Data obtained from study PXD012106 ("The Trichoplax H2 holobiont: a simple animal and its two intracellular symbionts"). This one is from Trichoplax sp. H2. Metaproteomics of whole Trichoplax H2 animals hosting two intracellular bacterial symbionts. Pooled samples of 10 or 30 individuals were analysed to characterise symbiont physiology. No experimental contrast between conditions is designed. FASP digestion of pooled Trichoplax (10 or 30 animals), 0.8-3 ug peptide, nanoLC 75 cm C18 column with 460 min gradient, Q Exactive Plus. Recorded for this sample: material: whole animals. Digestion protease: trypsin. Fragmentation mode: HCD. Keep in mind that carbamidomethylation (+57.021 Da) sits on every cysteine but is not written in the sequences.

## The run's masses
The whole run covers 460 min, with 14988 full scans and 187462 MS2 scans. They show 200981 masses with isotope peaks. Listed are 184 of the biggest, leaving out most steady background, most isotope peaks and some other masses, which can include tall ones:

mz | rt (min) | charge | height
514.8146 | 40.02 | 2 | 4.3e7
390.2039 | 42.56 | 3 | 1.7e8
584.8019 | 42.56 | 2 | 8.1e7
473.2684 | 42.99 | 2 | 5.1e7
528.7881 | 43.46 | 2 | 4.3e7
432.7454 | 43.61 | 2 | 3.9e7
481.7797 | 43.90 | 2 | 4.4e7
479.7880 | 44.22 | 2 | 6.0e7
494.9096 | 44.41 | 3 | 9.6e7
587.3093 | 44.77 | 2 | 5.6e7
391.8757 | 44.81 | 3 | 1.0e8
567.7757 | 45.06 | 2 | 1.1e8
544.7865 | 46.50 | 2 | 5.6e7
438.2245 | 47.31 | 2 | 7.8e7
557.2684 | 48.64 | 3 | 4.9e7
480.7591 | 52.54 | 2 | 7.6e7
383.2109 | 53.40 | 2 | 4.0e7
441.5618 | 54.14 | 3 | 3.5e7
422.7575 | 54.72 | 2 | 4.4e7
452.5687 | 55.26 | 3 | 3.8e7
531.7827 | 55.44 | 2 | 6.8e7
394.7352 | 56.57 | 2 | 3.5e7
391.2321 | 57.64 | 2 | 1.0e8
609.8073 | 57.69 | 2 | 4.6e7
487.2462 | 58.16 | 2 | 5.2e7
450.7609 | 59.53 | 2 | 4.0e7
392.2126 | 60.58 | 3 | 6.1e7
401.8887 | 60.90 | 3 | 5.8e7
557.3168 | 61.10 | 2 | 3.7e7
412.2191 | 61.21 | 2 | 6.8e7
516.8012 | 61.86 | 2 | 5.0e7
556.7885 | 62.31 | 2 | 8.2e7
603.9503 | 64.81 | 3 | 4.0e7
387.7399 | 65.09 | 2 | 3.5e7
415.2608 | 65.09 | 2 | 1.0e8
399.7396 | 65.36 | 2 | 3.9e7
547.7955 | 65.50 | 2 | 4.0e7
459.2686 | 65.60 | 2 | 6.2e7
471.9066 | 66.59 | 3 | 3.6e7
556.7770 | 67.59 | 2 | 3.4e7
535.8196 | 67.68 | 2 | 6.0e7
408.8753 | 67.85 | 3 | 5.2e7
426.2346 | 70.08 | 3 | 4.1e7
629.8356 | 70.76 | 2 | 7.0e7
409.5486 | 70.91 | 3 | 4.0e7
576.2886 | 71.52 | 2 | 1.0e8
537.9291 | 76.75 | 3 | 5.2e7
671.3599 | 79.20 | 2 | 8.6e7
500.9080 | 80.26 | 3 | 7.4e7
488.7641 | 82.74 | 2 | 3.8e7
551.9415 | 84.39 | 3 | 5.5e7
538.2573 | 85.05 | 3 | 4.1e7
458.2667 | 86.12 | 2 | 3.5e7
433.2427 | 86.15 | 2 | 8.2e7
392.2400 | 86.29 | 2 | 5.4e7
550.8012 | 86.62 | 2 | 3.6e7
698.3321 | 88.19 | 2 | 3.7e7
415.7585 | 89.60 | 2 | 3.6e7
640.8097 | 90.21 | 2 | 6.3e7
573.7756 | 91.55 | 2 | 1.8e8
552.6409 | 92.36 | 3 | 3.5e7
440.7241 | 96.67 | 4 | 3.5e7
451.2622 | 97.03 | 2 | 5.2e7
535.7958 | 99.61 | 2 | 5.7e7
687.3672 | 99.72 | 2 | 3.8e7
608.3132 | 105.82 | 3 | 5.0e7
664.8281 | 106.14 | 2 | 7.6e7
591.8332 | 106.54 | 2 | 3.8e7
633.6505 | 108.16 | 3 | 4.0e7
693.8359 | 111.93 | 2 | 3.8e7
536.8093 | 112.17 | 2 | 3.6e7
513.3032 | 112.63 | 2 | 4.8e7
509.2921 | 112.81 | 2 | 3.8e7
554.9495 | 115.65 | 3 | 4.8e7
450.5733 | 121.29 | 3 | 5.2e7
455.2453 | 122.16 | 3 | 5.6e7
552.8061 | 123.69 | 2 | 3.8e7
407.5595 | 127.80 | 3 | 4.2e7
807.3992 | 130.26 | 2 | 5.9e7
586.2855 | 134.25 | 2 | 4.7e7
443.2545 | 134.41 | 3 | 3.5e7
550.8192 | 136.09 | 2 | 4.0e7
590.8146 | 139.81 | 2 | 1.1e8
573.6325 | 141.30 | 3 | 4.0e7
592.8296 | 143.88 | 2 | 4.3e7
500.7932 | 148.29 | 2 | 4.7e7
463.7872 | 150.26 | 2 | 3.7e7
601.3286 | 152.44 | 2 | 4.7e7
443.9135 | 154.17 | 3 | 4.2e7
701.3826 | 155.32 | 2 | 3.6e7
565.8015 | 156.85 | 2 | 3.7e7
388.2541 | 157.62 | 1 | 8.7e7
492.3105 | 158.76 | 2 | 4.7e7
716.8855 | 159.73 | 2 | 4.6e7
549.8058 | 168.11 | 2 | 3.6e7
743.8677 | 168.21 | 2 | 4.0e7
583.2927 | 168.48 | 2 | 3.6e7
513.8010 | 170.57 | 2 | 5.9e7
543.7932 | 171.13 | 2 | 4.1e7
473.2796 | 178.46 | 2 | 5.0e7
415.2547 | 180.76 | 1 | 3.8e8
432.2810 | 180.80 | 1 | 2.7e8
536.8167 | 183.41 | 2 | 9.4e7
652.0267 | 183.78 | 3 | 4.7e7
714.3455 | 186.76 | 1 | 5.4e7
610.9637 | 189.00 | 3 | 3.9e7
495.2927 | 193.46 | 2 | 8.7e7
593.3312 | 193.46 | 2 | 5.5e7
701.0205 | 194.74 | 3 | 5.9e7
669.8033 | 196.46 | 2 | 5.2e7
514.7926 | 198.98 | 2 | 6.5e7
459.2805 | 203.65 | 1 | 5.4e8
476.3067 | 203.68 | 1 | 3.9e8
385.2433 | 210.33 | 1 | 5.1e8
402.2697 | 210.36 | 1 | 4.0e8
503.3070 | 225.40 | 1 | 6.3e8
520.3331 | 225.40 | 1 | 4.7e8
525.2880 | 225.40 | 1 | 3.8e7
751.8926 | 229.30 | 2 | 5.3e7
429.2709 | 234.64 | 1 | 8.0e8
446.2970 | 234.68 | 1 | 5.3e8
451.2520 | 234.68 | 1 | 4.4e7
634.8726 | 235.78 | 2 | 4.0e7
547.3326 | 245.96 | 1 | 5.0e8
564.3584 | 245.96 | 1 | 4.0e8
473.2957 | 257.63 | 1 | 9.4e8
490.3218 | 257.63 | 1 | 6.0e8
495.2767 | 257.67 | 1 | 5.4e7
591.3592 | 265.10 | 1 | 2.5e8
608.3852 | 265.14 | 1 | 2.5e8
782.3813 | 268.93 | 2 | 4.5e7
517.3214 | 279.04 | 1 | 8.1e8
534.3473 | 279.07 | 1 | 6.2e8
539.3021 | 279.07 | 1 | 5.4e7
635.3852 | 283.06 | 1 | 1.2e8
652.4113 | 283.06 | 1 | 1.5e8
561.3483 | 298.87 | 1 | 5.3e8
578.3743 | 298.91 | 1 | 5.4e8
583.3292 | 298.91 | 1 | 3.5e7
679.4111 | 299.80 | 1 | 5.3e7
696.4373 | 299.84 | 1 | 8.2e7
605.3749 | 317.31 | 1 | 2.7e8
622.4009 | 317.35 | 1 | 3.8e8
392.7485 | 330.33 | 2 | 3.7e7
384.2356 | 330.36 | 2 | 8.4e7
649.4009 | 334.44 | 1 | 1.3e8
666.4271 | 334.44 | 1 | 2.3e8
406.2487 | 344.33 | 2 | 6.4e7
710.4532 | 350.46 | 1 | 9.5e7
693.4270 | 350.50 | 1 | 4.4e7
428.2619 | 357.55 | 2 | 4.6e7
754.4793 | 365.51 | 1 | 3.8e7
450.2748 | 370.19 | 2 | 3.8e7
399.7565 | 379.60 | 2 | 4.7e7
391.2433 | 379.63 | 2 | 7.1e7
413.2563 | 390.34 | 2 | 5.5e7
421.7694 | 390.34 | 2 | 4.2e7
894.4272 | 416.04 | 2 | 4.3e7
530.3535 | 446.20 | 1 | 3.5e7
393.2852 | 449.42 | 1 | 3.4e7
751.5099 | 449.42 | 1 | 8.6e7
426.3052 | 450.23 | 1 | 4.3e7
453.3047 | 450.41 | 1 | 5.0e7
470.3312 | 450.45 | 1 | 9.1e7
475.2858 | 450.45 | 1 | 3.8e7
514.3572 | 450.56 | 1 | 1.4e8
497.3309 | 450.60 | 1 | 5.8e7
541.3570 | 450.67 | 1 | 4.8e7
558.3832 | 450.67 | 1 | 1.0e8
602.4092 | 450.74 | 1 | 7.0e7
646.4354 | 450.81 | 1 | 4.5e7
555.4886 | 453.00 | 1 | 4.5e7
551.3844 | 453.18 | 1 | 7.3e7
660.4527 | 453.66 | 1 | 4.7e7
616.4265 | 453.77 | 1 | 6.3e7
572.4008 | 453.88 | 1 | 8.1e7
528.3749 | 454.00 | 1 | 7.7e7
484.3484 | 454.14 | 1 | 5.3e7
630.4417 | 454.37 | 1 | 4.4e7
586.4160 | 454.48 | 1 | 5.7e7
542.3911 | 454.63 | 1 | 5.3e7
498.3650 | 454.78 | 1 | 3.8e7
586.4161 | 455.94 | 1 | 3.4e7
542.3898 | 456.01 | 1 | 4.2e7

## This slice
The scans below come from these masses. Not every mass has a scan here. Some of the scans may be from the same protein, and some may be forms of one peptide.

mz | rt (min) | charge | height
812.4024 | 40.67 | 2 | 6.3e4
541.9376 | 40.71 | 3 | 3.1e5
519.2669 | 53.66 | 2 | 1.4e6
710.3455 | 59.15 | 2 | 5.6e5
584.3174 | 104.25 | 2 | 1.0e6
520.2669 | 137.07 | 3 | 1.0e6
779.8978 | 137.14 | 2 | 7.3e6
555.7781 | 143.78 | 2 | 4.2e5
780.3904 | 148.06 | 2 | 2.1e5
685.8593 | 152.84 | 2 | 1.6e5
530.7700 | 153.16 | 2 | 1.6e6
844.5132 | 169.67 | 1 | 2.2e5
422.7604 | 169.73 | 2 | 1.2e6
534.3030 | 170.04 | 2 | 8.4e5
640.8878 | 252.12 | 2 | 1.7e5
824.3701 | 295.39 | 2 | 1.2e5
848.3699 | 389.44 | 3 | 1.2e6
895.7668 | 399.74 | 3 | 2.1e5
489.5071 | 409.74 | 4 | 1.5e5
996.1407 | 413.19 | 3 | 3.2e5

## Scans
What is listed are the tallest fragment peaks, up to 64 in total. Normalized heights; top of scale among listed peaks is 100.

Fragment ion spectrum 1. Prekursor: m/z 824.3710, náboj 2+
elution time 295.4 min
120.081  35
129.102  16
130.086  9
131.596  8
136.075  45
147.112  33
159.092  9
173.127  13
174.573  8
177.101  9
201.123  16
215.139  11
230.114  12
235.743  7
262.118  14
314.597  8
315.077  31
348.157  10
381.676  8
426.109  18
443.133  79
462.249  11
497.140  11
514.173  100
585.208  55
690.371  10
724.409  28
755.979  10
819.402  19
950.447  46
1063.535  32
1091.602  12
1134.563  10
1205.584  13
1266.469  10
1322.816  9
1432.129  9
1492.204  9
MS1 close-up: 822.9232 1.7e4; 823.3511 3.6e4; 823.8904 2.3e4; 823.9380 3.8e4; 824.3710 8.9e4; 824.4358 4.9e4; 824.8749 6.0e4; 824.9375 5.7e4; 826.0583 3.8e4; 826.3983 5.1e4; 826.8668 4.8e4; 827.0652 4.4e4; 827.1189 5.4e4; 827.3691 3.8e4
Sequences that fit: {"CGN(-nh3)QAAIMELDDSLK": "70%", "CGNQ(-nh3)AAIMELDDSLK": "5%"}
The site of the modification is ambiguous.
Protein: Serine/threonine-protein phosphatase (TRIADDRAFT_63380, B3S653, Trichoplax adhaerens), if the peptide is right
Fragment ions, assuming the first:
- y1-H2O, 129.102
- y1-NH3, 130.086
- y1, 147.112
- int. SL-CO, 173.127
- int. SL, 201.123
- b3, 315.077
- b4-NH3, 426.109
- b4, 443.133
- y4, 462.249
- b5-NH3, 497.140
- b5, 514.173
- b6, 585.208
- y6, 690.371
- y7, 819.402
- y8, 950.447
- y9, 1063.535
- y10, 1134.563

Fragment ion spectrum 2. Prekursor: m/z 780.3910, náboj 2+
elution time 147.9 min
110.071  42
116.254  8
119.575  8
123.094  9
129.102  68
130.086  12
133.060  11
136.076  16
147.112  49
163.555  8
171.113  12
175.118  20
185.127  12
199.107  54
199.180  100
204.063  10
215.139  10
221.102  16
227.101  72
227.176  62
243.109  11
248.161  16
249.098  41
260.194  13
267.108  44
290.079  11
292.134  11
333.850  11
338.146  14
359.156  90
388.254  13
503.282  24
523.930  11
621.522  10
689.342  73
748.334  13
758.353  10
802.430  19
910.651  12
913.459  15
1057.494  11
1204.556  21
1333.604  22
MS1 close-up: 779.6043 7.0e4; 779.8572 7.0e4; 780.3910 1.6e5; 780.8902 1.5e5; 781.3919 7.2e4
Sequences that fit: {"LLECNQLGEN(deam)QIK": "98%"}
Protein: Serine/threonine-protein phosphatase (TRIADDRAFT_63380, B3S653, Trichoplax adhaerens)
Fragment ions:
- y1-H2O, 129.102
- y1-NH3, 130.086
- y1, 147.112
- a2, 199.180
- b2, 227.176
- y2, 260.194
- y3, 388.254
- y4, 503.282
- y6, 689.342
- b6, 758.353
- y7, 802.430
- y8-NH3, 913.459
- b9, 1057.494
- y10, 1204.556
- y11, 1333.604

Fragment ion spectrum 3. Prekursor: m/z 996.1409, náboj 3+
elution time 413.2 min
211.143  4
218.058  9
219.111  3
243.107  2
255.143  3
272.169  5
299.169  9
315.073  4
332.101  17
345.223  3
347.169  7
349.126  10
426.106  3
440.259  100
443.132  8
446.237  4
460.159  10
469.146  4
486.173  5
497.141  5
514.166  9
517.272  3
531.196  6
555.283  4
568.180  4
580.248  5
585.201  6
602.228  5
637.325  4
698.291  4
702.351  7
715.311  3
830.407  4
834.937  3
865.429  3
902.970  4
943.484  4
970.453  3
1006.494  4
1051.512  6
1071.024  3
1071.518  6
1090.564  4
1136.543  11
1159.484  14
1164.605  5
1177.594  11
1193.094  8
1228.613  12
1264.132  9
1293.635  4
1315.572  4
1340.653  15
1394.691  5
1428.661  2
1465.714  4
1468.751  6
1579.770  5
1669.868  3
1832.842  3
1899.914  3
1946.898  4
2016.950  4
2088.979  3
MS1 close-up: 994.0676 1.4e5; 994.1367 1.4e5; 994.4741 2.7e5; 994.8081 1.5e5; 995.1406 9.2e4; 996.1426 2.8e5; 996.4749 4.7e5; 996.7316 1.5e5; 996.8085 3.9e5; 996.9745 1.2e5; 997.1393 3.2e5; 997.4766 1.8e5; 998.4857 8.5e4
Sequences that fit: {"CGNQAAIMELDDSLKYSFLQFDPAPR": "99%"}
Protein: Serine/threonine-protein phosphatase (TRIADDRAFT_63380, B3S653, Trichoplax adhaerens)
Fragment ions:
- b2, 218.058
- int. NQ, 243.107
- y2-NH3, 255.143
- y2, 272.169
- b3-NH3, 315.073
- b3, 332.101
- y4, 440.259
- b4-NH3, 443.132
- b4, 460.159
- b5-NH3, 514.166
- b5, 531.196
- y5, 555.283
- b6-NH3, 585.201
- b6, 602.228
- b7-NH3, 698.291
- y6, 702.351
- b7, 715.311
- y7, 830.407
- y14²⁺, 834.937
- y8, 943.484
- y17²⁺, 1006.494
- y18²⁺, 1071.024
- y18²⁺ 13C, 1071.518
- y9, 1090.564
- y19²⁺, 1136.543
- y10, 1177.594
- y20²⁺, 1193.094
- y21²⁺, 1228.613
- y22²⁺, 1264.132
- y11, 1340.653
- y12, 1468.751

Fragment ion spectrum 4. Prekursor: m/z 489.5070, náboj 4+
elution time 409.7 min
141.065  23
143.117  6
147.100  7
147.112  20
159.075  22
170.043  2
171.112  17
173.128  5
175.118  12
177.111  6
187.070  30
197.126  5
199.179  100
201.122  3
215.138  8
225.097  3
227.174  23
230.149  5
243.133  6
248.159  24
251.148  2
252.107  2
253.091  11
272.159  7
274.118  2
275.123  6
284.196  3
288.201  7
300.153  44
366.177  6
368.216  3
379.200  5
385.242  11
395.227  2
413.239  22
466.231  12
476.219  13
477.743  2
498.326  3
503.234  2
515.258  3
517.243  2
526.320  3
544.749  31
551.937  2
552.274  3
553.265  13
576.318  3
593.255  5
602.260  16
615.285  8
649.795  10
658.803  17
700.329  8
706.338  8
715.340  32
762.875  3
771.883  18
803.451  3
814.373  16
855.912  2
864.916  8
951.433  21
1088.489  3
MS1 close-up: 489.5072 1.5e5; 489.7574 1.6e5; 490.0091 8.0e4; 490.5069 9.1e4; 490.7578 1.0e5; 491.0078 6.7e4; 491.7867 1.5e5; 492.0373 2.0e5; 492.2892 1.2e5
Sequences that fit: {"LLGEILLDHHNFSSMTK": "99%"}
Protein: Uncharacterized protein (TRIADDRAFT_63161, B3RI56, Trichoplax adhaerens)
Fragment ions:
- int. LG-CO, 143.117
- y1, 147.112
- int. GE-CO, 159.075
- int. LG, 171.112
- int. GE, 187.070
- a2, 199.179
- int. EI-CO, 215.138
- int. DH-CO, 225.097
- b2, 227.174
- y2-H2O, 230.149
- int. EI, 243.133
- y2, 248.159
- int. HN, 252.107
- int. DH, 253.091
- int. HH, 275.123
- b3, 284.196
- int. LGE, 300.153
- int. LDH, 366.177
- y3, 379.200
- a4, 385.242
- b4-H2O, 395.227
- b4, 413.239
- y4, 466.231
- y8²⁺, 476.219
- a5, 498.326
- int. LDHH, 503.234
- b5, 526.320
- y9²⁺, 544.749
- y5, 553.265
- y10-H2O²⁺, 593.255
- y10²⁺, 602.260
- y11-H2O²⁺, 649.795
- y11²⁺, 658.803
- y6, 700.329
- y12-H2O²⁺, 706.338
- y12²⁺, 715.340
- y13-H2O²⁺, 762.875
- y13²⁺, 771.883
- y7, 814.373
- y15-H2O²⁺, 855.912
- y15²⁺, 864.916
- y8, 951.433
- y9, 1088.489

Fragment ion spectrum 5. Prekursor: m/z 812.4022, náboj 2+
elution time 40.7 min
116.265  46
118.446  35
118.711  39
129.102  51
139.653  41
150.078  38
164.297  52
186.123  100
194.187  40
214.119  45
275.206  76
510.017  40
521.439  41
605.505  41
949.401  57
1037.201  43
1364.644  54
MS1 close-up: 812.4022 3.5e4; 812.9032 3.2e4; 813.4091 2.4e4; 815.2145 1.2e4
Sequences that fit: {"NVDSNDKLYGQDKK": "60%"}
Protein: VPS35 endosomal protein-sorting factor-like (TRIADDRAFT_28863, B3S3Y7, Trichoplax adhaerens), if the peptide is right
Fragment ions:
- y1-H2O, 129.102
- a2, 186.123
- b2, 214.119
- y2, 275.206

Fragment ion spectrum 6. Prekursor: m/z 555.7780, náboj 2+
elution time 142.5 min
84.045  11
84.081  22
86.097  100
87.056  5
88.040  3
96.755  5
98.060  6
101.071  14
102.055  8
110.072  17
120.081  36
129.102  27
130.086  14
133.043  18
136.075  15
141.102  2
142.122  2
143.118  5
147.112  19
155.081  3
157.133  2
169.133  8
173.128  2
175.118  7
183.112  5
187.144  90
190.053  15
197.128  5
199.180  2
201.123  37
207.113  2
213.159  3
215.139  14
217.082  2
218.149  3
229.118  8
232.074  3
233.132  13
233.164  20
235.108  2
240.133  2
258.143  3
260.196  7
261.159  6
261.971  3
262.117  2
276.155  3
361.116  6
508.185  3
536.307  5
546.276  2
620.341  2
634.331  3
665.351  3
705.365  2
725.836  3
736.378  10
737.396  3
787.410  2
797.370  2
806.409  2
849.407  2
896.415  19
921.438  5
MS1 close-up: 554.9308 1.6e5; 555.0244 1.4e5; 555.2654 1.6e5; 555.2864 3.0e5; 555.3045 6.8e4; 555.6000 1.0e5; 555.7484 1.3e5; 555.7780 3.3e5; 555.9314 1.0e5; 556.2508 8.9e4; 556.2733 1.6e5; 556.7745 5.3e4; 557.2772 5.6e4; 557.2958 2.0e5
Sequences that fit: {"TLCAEFIEK": "99%"}
Protein: Uncharacterized protein (TRIADDRAFT_63161, B3RI56, Trichoplax adhaerens)
Fragment ions:
- imm(E-H2O), 84.045
- imm(K-NH3), 84.081
- imm(L/I), 86.097
- imm(E), 102.055
- imm(F), 120.081
- y1-H2O, 129.102
- y1-NH3, 130.086
- imm(C(cam)), 133.043
- y1, 147.112
- a2, 187.144
- b2-H2O, 197.128
- b2, 215.139
- int. CA, 232.074
- int. FI-CO, 233.164
- y2-H2O, 258.143
- int. FI, 261.159
- y2, 276.155
- int. CAE, 361.116
- int. CAEF, 508.185
- y4, 536.307
- y5, 665.351
- y7, 896.415

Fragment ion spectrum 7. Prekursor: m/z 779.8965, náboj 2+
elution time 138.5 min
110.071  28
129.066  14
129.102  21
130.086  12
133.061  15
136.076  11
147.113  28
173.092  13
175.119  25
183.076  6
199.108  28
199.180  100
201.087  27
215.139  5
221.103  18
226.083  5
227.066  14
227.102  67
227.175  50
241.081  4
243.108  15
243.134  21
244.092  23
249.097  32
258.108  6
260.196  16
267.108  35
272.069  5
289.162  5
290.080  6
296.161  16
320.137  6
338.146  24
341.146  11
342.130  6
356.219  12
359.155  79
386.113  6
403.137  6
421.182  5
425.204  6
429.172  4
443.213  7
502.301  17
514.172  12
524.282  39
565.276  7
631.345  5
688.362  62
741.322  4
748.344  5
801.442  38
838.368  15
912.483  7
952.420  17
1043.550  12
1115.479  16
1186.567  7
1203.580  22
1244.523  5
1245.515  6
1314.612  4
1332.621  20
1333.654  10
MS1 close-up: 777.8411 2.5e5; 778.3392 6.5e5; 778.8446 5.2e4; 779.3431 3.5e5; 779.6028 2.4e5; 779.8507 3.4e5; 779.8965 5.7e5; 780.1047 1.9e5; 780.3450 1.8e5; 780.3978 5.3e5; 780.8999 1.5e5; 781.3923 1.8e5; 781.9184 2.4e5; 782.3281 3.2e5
Against scan 2, the neutral mass is about 0.99 Da lighter. Recurring here: scan 2's b2, y1 and y2. Shifted by that mass: scan 2's y4 to 502.301, y6 to 688.362, y7 to 801.442, y10 to 1203.580, y11 to 1332.621.
Sequences that fit: {"LLECNQLGENQIK": "99%"}
Protein: Serine/threonine-protein phosphatase (TRIADDRAFT_63380, B3S653, Trichoplax adhaerens)
Fragment ions:
- y1-H2O, 129.102
- y1-NH3, 130.086
- y1, 147.113
- a2, 199.180
- b2, 227.175
- y2, 260.196
- b3, 356.219
- int. CNQ, 403.137
- int. GENQ, 429.172
- y4, 502.301
- y5, 631.345
- y6, 688.362
- b6-NH3, 741.322
- y7, 801.442
- y8-NH3, 912.483
- y9, 1043.550
- y10-NH3, 1186.567
- y10, 1203.580
- y11-H2O, 1314.612
- y11, 1332.621
Probable co-eluting peptide: EALEYNGSEFENR [z=2] - y1 175.119, b2 201.087, y2 289.162, b4 443.213, y4 565.276, y7 838.368, y9 1115.479, y10 1244.523

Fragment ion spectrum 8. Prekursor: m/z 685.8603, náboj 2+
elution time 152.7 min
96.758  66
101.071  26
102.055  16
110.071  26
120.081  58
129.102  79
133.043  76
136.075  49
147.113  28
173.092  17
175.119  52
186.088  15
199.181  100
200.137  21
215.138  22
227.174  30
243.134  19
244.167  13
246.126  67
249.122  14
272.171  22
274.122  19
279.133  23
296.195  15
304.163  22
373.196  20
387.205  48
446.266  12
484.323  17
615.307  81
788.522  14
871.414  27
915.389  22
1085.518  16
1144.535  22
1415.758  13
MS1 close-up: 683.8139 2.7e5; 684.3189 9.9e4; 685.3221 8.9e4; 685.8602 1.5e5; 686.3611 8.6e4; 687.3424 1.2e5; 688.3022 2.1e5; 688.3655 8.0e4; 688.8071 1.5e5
Sequences that fit: {"LLCIQQPVDER": "99%"}
Protein: Coiled-coil domain-containing protein 157 (TRIADDRAFT_51598, B3RK25, Trichoplax adhaerens)
Fragment ions:
- imm(Q), 101.071
- imm(E), 102.055
- imm(C(cam)), 133.043
- y1, 175.119
- a2, 199.181
- b2, 227.174
- y2, 304.163
- b3, 387.205
- y5, 615.307
- y7, 871.414
- y9, 1144.535

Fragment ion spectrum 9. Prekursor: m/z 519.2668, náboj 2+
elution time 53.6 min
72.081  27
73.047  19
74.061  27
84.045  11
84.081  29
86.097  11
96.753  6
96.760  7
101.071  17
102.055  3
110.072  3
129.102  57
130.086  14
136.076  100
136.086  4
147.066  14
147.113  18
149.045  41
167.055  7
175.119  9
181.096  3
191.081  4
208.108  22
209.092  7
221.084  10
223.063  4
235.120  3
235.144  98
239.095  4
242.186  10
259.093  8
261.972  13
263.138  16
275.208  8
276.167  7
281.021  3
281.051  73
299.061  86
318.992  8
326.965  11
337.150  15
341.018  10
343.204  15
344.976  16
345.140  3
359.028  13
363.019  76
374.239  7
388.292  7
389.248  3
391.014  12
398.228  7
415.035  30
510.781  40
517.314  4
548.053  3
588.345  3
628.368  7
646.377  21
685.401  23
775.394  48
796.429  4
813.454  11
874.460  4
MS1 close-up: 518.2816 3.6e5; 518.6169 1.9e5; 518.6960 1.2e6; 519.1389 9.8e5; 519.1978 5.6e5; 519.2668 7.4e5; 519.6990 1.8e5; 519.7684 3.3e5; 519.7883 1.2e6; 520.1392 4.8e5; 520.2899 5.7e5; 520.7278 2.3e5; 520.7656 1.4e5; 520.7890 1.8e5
Sequences that fit: {"YVGNTENLK": "99%"}
Protein: Uncharacterized protein (TRIADDRAFT_63161, B3RI56, Trichoplax adhaerens)
Fragment ions:
- imm(V), 72.081
- imm(T), 74.061
- imm(E-H2O), 84.045
- imm(K-NH3), 84.081
- imm(L/I), 86.097
- imm(E), 102.055
- y1-H2O, 129.102
- y1-NH3, 130.086
- imm(Y), 136.076
- y1, 147.113
- a2, 235.144
- y2-H2O, 242.186
- b2, 263.138
- int. NTE, 345.140
- y3, 374.239
- y7, 775.394
- y8, 874.460
Probable co-eluting peptide: QPQPAQITR [z=2] - y1 175.119, y2 276.167, y3 389.248, y5 588.345, y6 685.401, y7 813.454

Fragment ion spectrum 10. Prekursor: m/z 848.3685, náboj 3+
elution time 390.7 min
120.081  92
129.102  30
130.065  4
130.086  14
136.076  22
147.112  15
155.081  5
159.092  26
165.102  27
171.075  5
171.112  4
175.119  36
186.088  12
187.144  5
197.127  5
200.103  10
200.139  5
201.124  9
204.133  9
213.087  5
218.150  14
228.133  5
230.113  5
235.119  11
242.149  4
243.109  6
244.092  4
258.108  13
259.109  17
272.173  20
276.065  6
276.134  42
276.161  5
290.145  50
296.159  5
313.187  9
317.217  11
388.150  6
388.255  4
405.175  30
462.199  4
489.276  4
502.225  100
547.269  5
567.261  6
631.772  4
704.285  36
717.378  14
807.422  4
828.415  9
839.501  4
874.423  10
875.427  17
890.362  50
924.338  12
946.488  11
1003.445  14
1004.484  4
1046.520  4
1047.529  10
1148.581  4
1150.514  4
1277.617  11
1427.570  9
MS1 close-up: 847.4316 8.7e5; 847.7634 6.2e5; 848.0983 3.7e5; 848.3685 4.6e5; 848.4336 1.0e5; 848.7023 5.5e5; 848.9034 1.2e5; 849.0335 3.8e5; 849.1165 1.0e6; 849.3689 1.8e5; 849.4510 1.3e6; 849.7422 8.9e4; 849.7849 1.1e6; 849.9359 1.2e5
Sequences that fit: {"FQEVPHEGPMCDLLWSDPDDR": "90%"}
Protein: Serine/threonine-protein phosphatase (TRIADDRAFT_63380, B3S653, Trichoplax adhaerens)
Fragment ions:
- imm(F), 120.081
- int. GP, 155.081
- imm(W), 159.092
- y1, 175.119
- int. VP, 197.127
- int. DP, 213.087
- int. QE-CO, 230.113
- int. PH, 235.119
- int. QE, 258.108
- b2-NH3, 259.109
- int. CD, 276.065
- b2, 276.134
- y2, 290.145
- b3-NH3, 388.150
- b3, 405.175
- y4, 502.225
- y6, 704.285
- y7, 890.362
- y8, 1003.445
- b12, 1427.570
Probable co-eluting peptide: VDKGVVQLLGTSAETTTQGLDDLGK [z=3] - y1 147.112, y2 204.133, y3 317.217, y5 547.269, y7 717.378, b8 839.501, y9 946.488, y10 1047.529, y11 1148.581, y12 1277.617

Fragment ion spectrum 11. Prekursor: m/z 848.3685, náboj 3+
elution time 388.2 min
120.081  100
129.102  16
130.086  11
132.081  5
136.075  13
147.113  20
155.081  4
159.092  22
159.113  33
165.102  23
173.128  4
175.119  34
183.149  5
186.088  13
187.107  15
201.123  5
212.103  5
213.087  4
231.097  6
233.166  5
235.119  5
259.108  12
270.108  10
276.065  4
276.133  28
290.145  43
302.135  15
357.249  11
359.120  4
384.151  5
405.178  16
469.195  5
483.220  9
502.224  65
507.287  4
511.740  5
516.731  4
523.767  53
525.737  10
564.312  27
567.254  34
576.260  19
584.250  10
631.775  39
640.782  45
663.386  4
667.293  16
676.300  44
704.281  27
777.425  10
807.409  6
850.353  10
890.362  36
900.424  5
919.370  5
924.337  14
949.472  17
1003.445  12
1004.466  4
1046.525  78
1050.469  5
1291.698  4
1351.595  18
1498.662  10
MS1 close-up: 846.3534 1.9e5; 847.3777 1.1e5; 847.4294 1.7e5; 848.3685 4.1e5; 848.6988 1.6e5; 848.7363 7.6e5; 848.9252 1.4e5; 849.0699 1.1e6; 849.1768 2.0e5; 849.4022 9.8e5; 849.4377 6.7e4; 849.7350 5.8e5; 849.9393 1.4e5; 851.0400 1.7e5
The same precursor as scan 10, but 2 min earlier. The peaks in common include that scan's b2, b3, y1, y2, y4, y6, y7 and y8.
Sequences that fit: {"FQEVPHEGPMCDLLWSDPDDR": "90%"}
Protein: Serine/threonine-protein phosphatase (TRIADDRAFT_63380, B3S653, Trichoplax adhaerens)
Fragment ions:
- imm(F), 120.081
- imm(W), 159.092
- y1, 175.119
- b2-NH3, 259.108
- b2, 276.133
- y2, 290.145
- b3, 405.178
- y4, 502.224
- y6, 704.281
- y7, 890.362
- y8, 1003.445

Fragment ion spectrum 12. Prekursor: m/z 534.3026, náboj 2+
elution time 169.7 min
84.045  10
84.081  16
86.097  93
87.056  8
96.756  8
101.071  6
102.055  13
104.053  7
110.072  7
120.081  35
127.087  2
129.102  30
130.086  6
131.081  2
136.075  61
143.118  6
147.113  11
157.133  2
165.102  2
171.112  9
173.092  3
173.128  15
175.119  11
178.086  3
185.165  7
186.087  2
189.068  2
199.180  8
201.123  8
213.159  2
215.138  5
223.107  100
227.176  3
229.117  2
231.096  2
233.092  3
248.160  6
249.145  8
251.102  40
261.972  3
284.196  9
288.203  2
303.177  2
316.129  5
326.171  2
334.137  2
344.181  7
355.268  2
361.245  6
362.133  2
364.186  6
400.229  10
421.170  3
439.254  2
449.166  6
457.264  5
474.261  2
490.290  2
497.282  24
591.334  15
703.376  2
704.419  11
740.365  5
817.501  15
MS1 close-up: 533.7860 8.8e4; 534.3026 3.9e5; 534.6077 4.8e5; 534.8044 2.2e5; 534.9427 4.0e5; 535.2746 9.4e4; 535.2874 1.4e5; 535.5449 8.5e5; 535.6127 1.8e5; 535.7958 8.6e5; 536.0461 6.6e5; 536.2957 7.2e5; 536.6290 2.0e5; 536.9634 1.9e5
Sequences that fit: {"SYLITEITK": "99%"}
Protein: Uncharacterized protein (TRIADDRAFT_63161, B3RI56, Trichoplax adhaerens)
Fragment ions:
- imm(E-H2O), 84.045
- imm(K-NH3), 84.081
- imm(L/I), 86.097
- imm(E), 102.055
- y1-H2O, 129.102
- y1-NH3, 130.086
- imm(Y), 136.075
- y1, 147.113
- int. LI-CO, 199.180
- int. IT, 215.138
- a2, 223.107
- int. LI, 227.176
- int. TE, 231.096
- b2-H2O, 233.092
- y2, 248.160
- b2, 251.102
- int. ITE-H2O, 326.171
- int. ITE, 344.181
- y3, 361.245
- b3, 364.186
- int. LITE, 457.264
- y4, 490.290
- y5, 591.334
- y6, 704.419
- y7, 817.501

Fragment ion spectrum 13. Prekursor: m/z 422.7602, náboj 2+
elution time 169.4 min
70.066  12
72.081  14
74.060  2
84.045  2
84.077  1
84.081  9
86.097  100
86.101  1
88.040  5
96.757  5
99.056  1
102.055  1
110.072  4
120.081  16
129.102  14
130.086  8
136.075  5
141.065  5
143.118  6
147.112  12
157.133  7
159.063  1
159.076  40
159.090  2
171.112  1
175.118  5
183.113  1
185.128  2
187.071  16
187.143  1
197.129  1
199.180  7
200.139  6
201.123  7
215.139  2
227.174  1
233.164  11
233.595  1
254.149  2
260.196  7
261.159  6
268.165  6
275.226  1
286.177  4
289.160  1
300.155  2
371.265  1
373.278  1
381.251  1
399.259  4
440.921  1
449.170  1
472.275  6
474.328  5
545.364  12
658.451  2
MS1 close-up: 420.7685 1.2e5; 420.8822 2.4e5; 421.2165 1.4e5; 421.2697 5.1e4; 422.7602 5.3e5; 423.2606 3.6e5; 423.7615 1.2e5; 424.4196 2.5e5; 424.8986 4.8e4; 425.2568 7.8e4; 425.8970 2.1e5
Sequences that fit: {"DALATIIK": "99%"}
Protein: Uncharacterized protein (TRIADDRAFT_63161, B3RI56, Trichoplax adhaerens)
Fragment ions:
- imm(T), 74.060
- imm(K-NH3), 84.081
- imm(L/I), 86.097
- a1, 88.040
- y1-H2O, 129.102
- y1-NH3, 130.086
- y1, 147.112
- int. AL-CO, 157.133
- a2, 159.076
- int. AL, 185.128
- b2, 187.071
- int. TI-CO, 187.143
- int. TI-H2O, 197.129
- int. II-CO, 199.180
- int. TI, 215.139
- int. II, 227.174
- y2, 260.196
- int. LAT-H2O, 268.165
- int. LAT, 286.177
- b3, 300.155
- y3, 373.278
- int. LATI, 399.259
- y4, 474.328
- y5, 545.364
- y6, 658.451

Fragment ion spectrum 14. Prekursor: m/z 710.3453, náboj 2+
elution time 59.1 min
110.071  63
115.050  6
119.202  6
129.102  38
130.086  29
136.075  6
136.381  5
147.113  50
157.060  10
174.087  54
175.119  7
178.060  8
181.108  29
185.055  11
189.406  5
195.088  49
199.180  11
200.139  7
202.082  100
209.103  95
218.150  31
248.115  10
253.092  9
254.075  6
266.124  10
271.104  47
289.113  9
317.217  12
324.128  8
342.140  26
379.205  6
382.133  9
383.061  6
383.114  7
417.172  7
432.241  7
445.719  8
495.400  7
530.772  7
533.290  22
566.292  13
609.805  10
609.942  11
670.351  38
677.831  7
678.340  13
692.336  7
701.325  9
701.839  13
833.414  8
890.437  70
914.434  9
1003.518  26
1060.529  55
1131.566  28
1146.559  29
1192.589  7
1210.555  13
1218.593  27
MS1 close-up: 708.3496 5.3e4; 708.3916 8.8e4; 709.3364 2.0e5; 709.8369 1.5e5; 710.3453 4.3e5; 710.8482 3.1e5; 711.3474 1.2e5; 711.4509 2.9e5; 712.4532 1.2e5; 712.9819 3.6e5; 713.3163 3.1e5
Sequences that fit: unassigned

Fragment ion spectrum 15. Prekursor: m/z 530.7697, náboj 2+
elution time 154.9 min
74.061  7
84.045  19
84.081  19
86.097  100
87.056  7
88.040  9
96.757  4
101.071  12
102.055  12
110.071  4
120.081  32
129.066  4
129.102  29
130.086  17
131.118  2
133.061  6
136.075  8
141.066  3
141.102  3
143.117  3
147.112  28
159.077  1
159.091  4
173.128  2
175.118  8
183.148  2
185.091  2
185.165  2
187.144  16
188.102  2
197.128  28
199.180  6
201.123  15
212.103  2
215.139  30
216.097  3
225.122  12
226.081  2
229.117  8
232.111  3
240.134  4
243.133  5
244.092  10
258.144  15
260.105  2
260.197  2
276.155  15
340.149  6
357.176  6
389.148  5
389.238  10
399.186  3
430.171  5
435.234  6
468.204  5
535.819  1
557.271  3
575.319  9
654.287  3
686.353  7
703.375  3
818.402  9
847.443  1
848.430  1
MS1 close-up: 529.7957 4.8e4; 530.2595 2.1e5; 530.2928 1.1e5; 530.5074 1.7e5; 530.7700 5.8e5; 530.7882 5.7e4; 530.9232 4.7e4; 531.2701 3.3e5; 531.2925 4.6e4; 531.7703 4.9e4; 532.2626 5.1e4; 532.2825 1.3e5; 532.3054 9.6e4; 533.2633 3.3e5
Sequences that fit: {"ELDQWIEK": "98%"}
Protein: Serine/threonine-protein phosphatase (TRIADDRAFT_63380, B3S653, Trichoplax adhaerens)
Fragment ions:
- imm(E-H2O), 84.045
- imm(K-NH3), 84.081
- imm(L/I), 86.097
- imm(D), 88.040
- imm(Q), 101.071
- a1, 102.055
- y1-H2O, 129.102
- y1-NH3, 130.086
- y1, 147.112
- imm(W), 159.091
- int. LD-CO, 201.123
- a2, 215.139
- int. DQ-CO, 216.097
- b2-H2O, 225.122
- int. LD, 229.117
- b2, 243.133
- int. DQ, 244.092
- y2-H2O, 258.144
- y2, 276.155
- b3-H2O, 340.149
- int. LDQ, 357.176
- y3, 389.238
- int. DQW, 430.171
- b4-H2O, 468.204
- int. QWIE, 557.271
- y4, 575.319
- b5-H2O, 654.287
- y5-NH3, 686.353
- y5, 703.375
- y6, 818.402

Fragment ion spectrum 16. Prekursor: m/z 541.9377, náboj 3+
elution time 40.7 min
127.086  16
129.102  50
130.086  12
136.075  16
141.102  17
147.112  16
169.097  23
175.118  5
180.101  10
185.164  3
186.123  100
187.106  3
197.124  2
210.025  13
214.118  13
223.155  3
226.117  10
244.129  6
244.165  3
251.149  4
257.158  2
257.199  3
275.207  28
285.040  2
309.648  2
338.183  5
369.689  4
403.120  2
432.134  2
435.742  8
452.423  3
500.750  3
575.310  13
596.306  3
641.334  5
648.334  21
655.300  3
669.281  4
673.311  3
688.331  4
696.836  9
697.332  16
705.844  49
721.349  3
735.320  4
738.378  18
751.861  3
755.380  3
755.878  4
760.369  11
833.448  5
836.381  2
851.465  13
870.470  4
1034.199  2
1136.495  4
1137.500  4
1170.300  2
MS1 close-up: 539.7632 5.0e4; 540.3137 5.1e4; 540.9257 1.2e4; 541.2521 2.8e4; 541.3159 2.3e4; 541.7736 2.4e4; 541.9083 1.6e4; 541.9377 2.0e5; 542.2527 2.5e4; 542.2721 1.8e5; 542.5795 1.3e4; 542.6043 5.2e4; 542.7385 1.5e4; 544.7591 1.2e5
Sequences that fit: {"NVDSNDKLYGQDKK": "99%"}
Protein: VPS35 endosomal protein-sorting factor-like (TRIADDRAFT_28863, B3S3Y7, Trichoplax adhaerens)
Fragment ions:
- y1-H2O, 129.102
- y1-NH3, 130.086
- imm(Y), 136.075
- y1, 147.112
- a2, 186.123
- y3-NH3²⁺, 187.106
- b2, 214.118
- int. DK, 244.129
- y2-H2O, 257.199
- y2, 275.207
- y6²⁺, 369.689
- int. DSND, 432.134
- y5, 575.310
- y10-NH3²⁺, 596.306
- y11²⁺, 648.334
- y12-H2O²⁺, 696.836
- y12-NH3²⁺, 697.332
- y12²⁺, 705.844
- y6-NH3, 721.349
- y6, 738.378
- y13²⁺, 755.380
- y13²⁺ 13C, 755.878
- y7-H2O, 833.448
- y7, 851.465

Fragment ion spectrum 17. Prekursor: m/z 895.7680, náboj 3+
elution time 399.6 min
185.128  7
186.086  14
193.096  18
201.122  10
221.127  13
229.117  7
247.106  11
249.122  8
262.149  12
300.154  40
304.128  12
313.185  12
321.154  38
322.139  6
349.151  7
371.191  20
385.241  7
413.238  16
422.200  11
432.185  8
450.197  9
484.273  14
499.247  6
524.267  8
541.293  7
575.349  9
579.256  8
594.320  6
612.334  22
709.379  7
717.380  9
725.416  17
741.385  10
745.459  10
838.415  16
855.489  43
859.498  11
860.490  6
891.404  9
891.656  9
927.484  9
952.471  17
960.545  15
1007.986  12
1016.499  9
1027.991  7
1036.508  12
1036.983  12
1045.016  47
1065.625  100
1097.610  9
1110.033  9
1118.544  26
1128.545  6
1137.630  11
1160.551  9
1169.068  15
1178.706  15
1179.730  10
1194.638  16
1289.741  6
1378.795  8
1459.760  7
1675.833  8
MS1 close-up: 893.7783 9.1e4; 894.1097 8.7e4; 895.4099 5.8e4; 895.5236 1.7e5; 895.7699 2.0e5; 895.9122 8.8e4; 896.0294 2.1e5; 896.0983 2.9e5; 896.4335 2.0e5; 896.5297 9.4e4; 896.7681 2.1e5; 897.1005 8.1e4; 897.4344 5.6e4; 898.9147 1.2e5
Sequences that fit: {"GAGYTFGQDISETFNHTNGLTLVSR": "99%"}
Protein: Serine/threonine-protein phosphatase (TRIADDRAFT_63380, B3S653, Trichoplax adhaerens)
Fragment ions:
- b3, 186.086
- y2, 262.149
- int. GYT-H2O, 304.128
- a4, 321.154
- int. GYT, 322.139
- b4, 349.151
- int. GLTL, 385.241
- a5, 422.200
- b5-H2O, 432.185
- b5, 450.197
- y5, 575.349
- b6-H2O, 579.256
- y7, 745.459
- y15²⁺, 838.415
- y8, 859.498
- y17²⁺, 952.471
- y9, 960.545
- y18-NH3²⁺, 1007.986
- y18²⁺, 1016.499
- y19-NH3²⁺, 1036.508
- y19²⁺, 1045.016
- y10, 1097.610
- y20-NH3²⁺, 1110.033
- y20²⁺, 1118.544
- y21-NH3²⁺, 1160.551
- y21²⁺, 1169.068
- y11-NH3, 1194.638
- y13, 1459.760
- y15, 1675.833

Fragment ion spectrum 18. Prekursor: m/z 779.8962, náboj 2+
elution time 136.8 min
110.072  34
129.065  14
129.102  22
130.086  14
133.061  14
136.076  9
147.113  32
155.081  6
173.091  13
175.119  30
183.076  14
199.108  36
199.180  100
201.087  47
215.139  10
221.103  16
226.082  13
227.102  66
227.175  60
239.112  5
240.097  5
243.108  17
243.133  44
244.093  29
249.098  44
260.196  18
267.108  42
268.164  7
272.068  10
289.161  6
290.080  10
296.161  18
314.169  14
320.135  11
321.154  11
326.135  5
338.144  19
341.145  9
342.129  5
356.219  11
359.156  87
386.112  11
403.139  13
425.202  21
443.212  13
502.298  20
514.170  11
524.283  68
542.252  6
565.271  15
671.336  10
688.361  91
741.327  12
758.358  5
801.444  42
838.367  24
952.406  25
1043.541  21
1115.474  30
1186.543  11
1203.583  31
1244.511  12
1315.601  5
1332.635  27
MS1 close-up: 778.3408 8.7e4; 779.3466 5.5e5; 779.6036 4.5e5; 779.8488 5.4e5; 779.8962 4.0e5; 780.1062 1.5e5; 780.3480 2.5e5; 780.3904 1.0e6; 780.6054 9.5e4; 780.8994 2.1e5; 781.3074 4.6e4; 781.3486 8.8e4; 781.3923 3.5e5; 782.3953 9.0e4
Same precursor as scan 7, but 2 min earlier. Shared peaks include scan 7's y1, y2, y4, y6, y7, y9, y10 and y11.
Sequences that fit: {"LLECNQLGENQIK": "99%"}
Protein: Serine/threonine-protein phosphatase (TRIADDRAFT_63380, B3S653, Trichoplax adhaerens)
Fragment ions:
- y1-H2O, 129.102
- y1-NH3, 130.086
- y1, 147.113
- a2, 199.180
- b2, 227.175
- y2, 260.196
- b3, 356.219
- int. CNQ, 403.139
- y4, 502.298
- y6-NH3, 671.336
- y6, 688.361
- b6-NH3, 741.327
- b6, 758.358
- y7, 801.444
- y9, 1043.541
- y10-NH3, 1186.543
- y10, 1203.583
- y11-NH3, 1315.601
- y11, 1332.635
Probable co-eluting peptide: EALEYNGSEFENR [z=2] - y1 175.119, b2 201.087, y2 289.161, b3 314.169, b4 443.212, y4 565.271, y7 838.367, y8 952.406, y9 1115.474, y10 1244.511

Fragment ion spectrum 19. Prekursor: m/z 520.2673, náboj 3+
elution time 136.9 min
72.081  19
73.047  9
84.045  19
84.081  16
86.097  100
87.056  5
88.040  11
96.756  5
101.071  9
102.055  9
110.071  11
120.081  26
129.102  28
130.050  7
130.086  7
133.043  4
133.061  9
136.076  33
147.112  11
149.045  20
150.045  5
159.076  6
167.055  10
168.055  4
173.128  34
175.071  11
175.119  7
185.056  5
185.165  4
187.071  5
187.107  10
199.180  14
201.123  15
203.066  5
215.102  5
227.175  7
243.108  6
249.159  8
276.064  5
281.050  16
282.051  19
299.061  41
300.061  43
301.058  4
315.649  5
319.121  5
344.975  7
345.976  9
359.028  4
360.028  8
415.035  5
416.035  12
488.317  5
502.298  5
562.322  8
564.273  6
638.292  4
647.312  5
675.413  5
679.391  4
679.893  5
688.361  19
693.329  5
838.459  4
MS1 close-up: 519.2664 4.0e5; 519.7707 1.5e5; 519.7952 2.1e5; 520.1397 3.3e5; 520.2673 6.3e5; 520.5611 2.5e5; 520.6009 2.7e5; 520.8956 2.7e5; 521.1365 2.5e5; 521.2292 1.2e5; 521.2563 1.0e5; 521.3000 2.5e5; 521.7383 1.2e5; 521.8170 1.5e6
The same neutral mass as scan 7, in a different charge state, but 2 min earlier. Shared peaks include scan 7's b2, y1, y4 and y6.
Sequences that fit: {"LLECNQLGENQIK": "90%"}
Protein: Serine/threonine-protein phosphatase (TRIADDRAFT_63380, B3S653, Trichoplax adhaerens)
Fragment ions:
- imm(E-H2O), 84.045
- imm(K-NH3), 84.081
- imm(L/I), 86.097
- imm(N), 87.056
- imm(Q), 101.071
- imm(E), 102.055
- y1-H2O, 129.102
- y1-NH3, 130.086
- imm(C(cam)), 133.043
- y1, 147.112
- a2, 199.180
- b2, 227.175
- y4, 502.298
- y6, 688.361

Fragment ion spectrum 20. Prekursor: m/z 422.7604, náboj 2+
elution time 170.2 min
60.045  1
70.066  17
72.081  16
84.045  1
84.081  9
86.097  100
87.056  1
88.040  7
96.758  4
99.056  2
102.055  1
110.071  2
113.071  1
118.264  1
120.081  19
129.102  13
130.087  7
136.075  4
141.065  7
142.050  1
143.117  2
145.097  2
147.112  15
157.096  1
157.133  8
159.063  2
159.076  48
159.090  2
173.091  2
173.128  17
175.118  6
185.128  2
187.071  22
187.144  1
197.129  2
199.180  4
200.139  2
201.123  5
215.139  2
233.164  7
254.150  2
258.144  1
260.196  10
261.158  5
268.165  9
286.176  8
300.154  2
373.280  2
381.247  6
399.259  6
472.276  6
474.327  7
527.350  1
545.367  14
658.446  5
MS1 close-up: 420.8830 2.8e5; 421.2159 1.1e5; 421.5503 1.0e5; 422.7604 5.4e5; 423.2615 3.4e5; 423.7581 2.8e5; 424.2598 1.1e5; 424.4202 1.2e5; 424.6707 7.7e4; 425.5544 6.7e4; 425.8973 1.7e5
The same precursor as scan 13. Shared peaks include that scan's b2, b3, y1, y2, y3, y4, y5 and y6.
Sequences that fit: {"DALATIIK": "99%"}
Protein: Uncharacterized protein (TRIADDRAFT_63161, B3RI56, Trichoplax adhaerens)
Fragment ions:
- imm(K-NH3), 84.081
- imm(L/I), 86.097
- a1, 88.040
- y1-H2O, 129.102
- y1-NH3, 130.087
- int. AT-CO, 145.097
- y1, 147.112
- int. AL-CO, 157.133
- a2, 159.076
- int. AT, 173.091
- int. AL, 185.128
- b2, 187.071
- int. TI-CO, 187.144
- int. TI-H2O, 197.129
- int. TI, 215.139
- y2, 260.196
- int. LAT-H2O, 268.165
- int. LAT, 286.176
- b3, 300.154
- y3, 373.280
- int. LATI, 399.259
- y4, 474.327
- y5-H2O, 527.350
- y5, 545.367
- y6, 658.446

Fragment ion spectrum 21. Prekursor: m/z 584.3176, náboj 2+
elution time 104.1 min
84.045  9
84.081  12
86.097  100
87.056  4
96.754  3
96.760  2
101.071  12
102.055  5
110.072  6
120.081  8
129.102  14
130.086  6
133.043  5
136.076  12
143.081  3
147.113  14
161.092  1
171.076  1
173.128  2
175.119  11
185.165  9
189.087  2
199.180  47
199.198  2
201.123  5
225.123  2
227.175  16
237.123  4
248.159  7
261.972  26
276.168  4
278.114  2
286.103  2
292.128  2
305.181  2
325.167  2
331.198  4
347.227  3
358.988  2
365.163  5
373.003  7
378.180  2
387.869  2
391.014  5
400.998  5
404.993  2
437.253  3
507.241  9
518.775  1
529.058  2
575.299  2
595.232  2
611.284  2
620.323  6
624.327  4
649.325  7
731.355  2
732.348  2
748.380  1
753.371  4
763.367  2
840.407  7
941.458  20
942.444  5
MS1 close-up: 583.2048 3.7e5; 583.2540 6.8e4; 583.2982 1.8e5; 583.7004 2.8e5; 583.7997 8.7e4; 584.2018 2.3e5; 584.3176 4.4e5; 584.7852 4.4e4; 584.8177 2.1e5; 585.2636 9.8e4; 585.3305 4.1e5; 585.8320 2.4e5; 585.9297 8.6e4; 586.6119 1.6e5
Sequences that fit: {"LLTSENYVTK": "99%"}
Protein: Uncharacterized protein (TRIADDRAFT_63161, B3RI56, Trichoplax adhaerens)
Fragment ions:
- imm(E-H2O), 84.045
- imm(K-NH3), 84.081
- imm(L/I), 86.097
- imm(N), 87.056
- imm(E), 102.055
- y1-H2O, 129.102
- y1-NH3, 130.086
- imm(Y), 136.076
- y1, 147.113
- int. TS-CO, 161.092
- int. TS-H2O, 171.076
- int. VT-CO, 173.128
- int. TS, 189.087
- a2, 199.180
- int. VT, 201.123
- b2, 227.175
- y2, 248.159
- int. NY, 278.114
- y3, 347.227
- y9-H2O²⁺, 518.775
- y5, 624.327
- y6, 753.371
- y7, 840.407
- y8, 941.458

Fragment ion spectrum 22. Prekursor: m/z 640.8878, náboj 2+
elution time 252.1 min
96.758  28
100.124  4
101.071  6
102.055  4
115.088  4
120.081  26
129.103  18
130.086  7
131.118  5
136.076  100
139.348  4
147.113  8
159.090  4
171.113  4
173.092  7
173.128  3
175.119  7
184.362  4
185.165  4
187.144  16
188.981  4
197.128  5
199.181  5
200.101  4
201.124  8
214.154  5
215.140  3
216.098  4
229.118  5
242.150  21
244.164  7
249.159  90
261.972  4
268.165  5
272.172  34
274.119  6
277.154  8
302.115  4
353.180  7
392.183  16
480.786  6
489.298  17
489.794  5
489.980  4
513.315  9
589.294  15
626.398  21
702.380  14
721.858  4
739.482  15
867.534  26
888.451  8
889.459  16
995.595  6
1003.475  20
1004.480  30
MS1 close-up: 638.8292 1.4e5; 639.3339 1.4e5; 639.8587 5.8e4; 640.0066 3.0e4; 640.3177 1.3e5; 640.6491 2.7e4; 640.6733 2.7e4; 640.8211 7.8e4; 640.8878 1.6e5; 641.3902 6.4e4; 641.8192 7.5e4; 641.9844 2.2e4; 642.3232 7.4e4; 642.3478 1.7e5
Sequences that fit: {"ATIQQLLQIPR": "99%"}
Protein: VPS35 endosomal protein-sorting factor-like (TRIADDRAFT_28863, B3S3Y7, Trichoplax adhaerens)
Fragment ions:
- imm(Q), 101.071
- b2, 173.092
- y1, 175.119
- b3-H2O, 268.165
- y2, 272.172
- y8-NH3²⁺, 489.794
- y4, 513.315
- y5, 626.398
- y6, 739.482
- y7, 867.534
- y8, 995.595
Probable co-eluting peptide: YIDWIGREDL [z=2] - b2 277.154, b3 392.183, y5 589.294, y6 702.380, y7 888.451

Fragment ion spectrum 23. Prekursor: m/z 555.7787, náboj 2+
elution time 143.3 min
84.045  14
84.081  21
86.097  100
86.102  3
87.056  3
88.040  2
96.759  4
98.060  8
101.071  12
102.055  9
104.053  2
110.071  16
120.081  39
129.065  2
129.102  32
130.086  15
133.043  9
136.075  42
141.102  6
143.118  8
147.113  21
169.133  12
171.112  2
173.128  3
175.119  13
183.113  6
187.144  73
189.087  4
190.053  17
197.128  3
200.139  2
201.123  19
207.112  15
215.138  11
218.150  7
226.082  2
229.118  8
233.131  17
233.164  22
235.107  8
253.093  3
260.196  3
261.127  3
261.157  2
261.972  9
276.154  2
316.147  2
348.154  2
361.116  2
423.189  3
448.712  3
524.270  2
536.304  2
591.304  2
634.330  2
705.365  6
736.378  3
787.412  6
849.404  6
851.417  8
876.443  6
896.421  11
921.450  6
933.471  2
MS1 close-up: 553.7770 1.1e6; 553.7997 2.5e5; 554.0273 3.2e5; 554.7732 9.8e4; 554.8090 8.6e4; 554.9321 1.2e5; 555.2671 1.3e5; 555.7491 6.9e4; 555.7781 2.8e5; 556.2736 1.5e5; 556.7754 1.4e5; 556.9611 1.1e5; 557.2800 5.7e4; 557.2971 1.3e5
Same precursor as scan 6. The peaks in common include scan 6's b2, y1, y2, y4 and y7.
Sequences that fit: {"TLCAEFIEK": "98%"}
Protein: Uncharacterized protein (TRIADDRAFT_63161, B3RI56, Trichoplax adhaerens)
Fragment ions:
- imm(E-H2O), 84.045
- imm(K-NH3), 84.081
- imm(L/I), 86.097
- imm(E), 102.055
- imm(F), 120.081
- y1-H2O, 129.102
- y1-NH3, 130.086
- imm(C(cam)), 133.043
- y1, 147.113
- a2, 187.144
- b2-H2O, 197.128
- b2, 215.138
- y2, 276.154
- int. AEF, 348.154
- int. CAE, 361.116
- y7²⁺, 448.712
- y4, 536.304
- y7, 896.421

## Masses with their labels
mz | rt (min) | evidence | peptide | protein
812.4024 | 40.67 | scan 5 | NVDSNDKLYGQDKK (uncertain) | VPS35 endosomal protein-sorting factor-like (B3S3Y7), if the peptide is right
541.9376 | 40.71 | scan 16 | NVDSNDKLYGQDKK | VPS35 endosomal protein-sorting factor-like (B3S3Y7)
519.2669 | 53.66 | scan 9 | YVGNTENLK | Uncharacterized protein (B3RI56)
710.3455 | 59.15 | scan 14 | not assigned | -
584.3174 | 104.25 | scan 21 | LLTSENYVTK | Uncharacterized protein (B3RI56)
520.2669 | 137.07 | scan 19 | LLECNQLGENQIK | Serine/threonine-protein phosphatase (B3S653)
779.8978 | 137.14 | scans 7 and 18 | LLECNQLGENQIK | Serine/threonine-protein phosphatase (B3S653)
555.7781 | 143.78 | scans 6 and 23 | TLCAEFIEK | Uncharacterized protein (B3RI56)
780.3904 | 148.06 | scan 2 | LLECNQLGEN(deam)QIK | Serine/threonine-protein phosphatase (B3S653)
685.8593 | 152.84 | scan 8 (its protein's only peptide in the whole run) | LLCIQQPVDER | Coiled-coil domain-containing protein 157 (B3RK25) (rests on one peptide)
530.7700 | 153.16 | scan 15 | ELDQWIEK | Serine/threonine-protein phosphatase (B3S653)
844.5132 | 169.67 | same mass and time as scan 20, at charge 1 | DALATIIK | Uncharacterized protein (B3RI56)
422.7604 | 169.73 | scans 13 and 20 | DALATIIK | Uncharacterized protein (B3RI56)
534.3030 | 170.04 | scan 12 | SYLITEITK | Uncharacterized protein (B3RI56)
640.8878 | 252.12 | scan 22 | ATIQQLLQIPR | VPS35 endosomal protein-sorting factor-like (B3S3Y7)
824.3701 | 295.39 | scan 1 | CGN(-nh3)QAAIMELDDSLK (uncertain) | Serine/threonine-protein phosphatase (B3S653), if the peptide is right
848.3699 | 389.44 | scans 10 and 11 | FQEVPHEGPMCDLLWSDPDDR | Serine/threonine-protein phosphatase (B3S653)
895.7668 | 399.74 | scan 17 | GAGYTFGQDISETFNHTNGLTLVSR | Serine/threonine-protein phosphatase (B3S653)
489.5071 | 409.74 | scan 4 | LLGEILLDHHNFSSMTK | Uncharacterized protein (B3RI56)
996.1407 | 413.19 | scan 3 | CGNQAAIMELDDSLKYSFLQFDPAPR | Serine/threonine-protein phosphatase (B3S653)

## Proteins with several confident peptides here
- Scans 2, 3, 7, 10, 11, 15, 17, 18 and 19: 5 peptides of Serine/threonine-protein phosphatase (TRIADDRAFT_63380, B3S653, Trichoplax adhaerens). These scans cover residues 10-30, 187-207, 216-240 and 270-295 of its 310 residues. Scan 1 may belong here too.
- Scans 4, 6, 9, 12, 13, 20, 21 and 23: 6 peptides of Uncharacterized protein (TRIADDRAFT_63161, B3RI56, Trichoplax adhaerens). These scans cover residues 20-27, 195-203, 215-224, 230-255 and 322-330 of its 334 residues.
- Scans 16 and 22: 2 peptides of VPS35 endosomal protein-sorting factor-like (TRIADDRAFT_28863, B3S3Y7, Trichoplax adhaerens). These scans cover residues 637-647 and 731-744 of its 822 residues. Scan 5 may belong here too.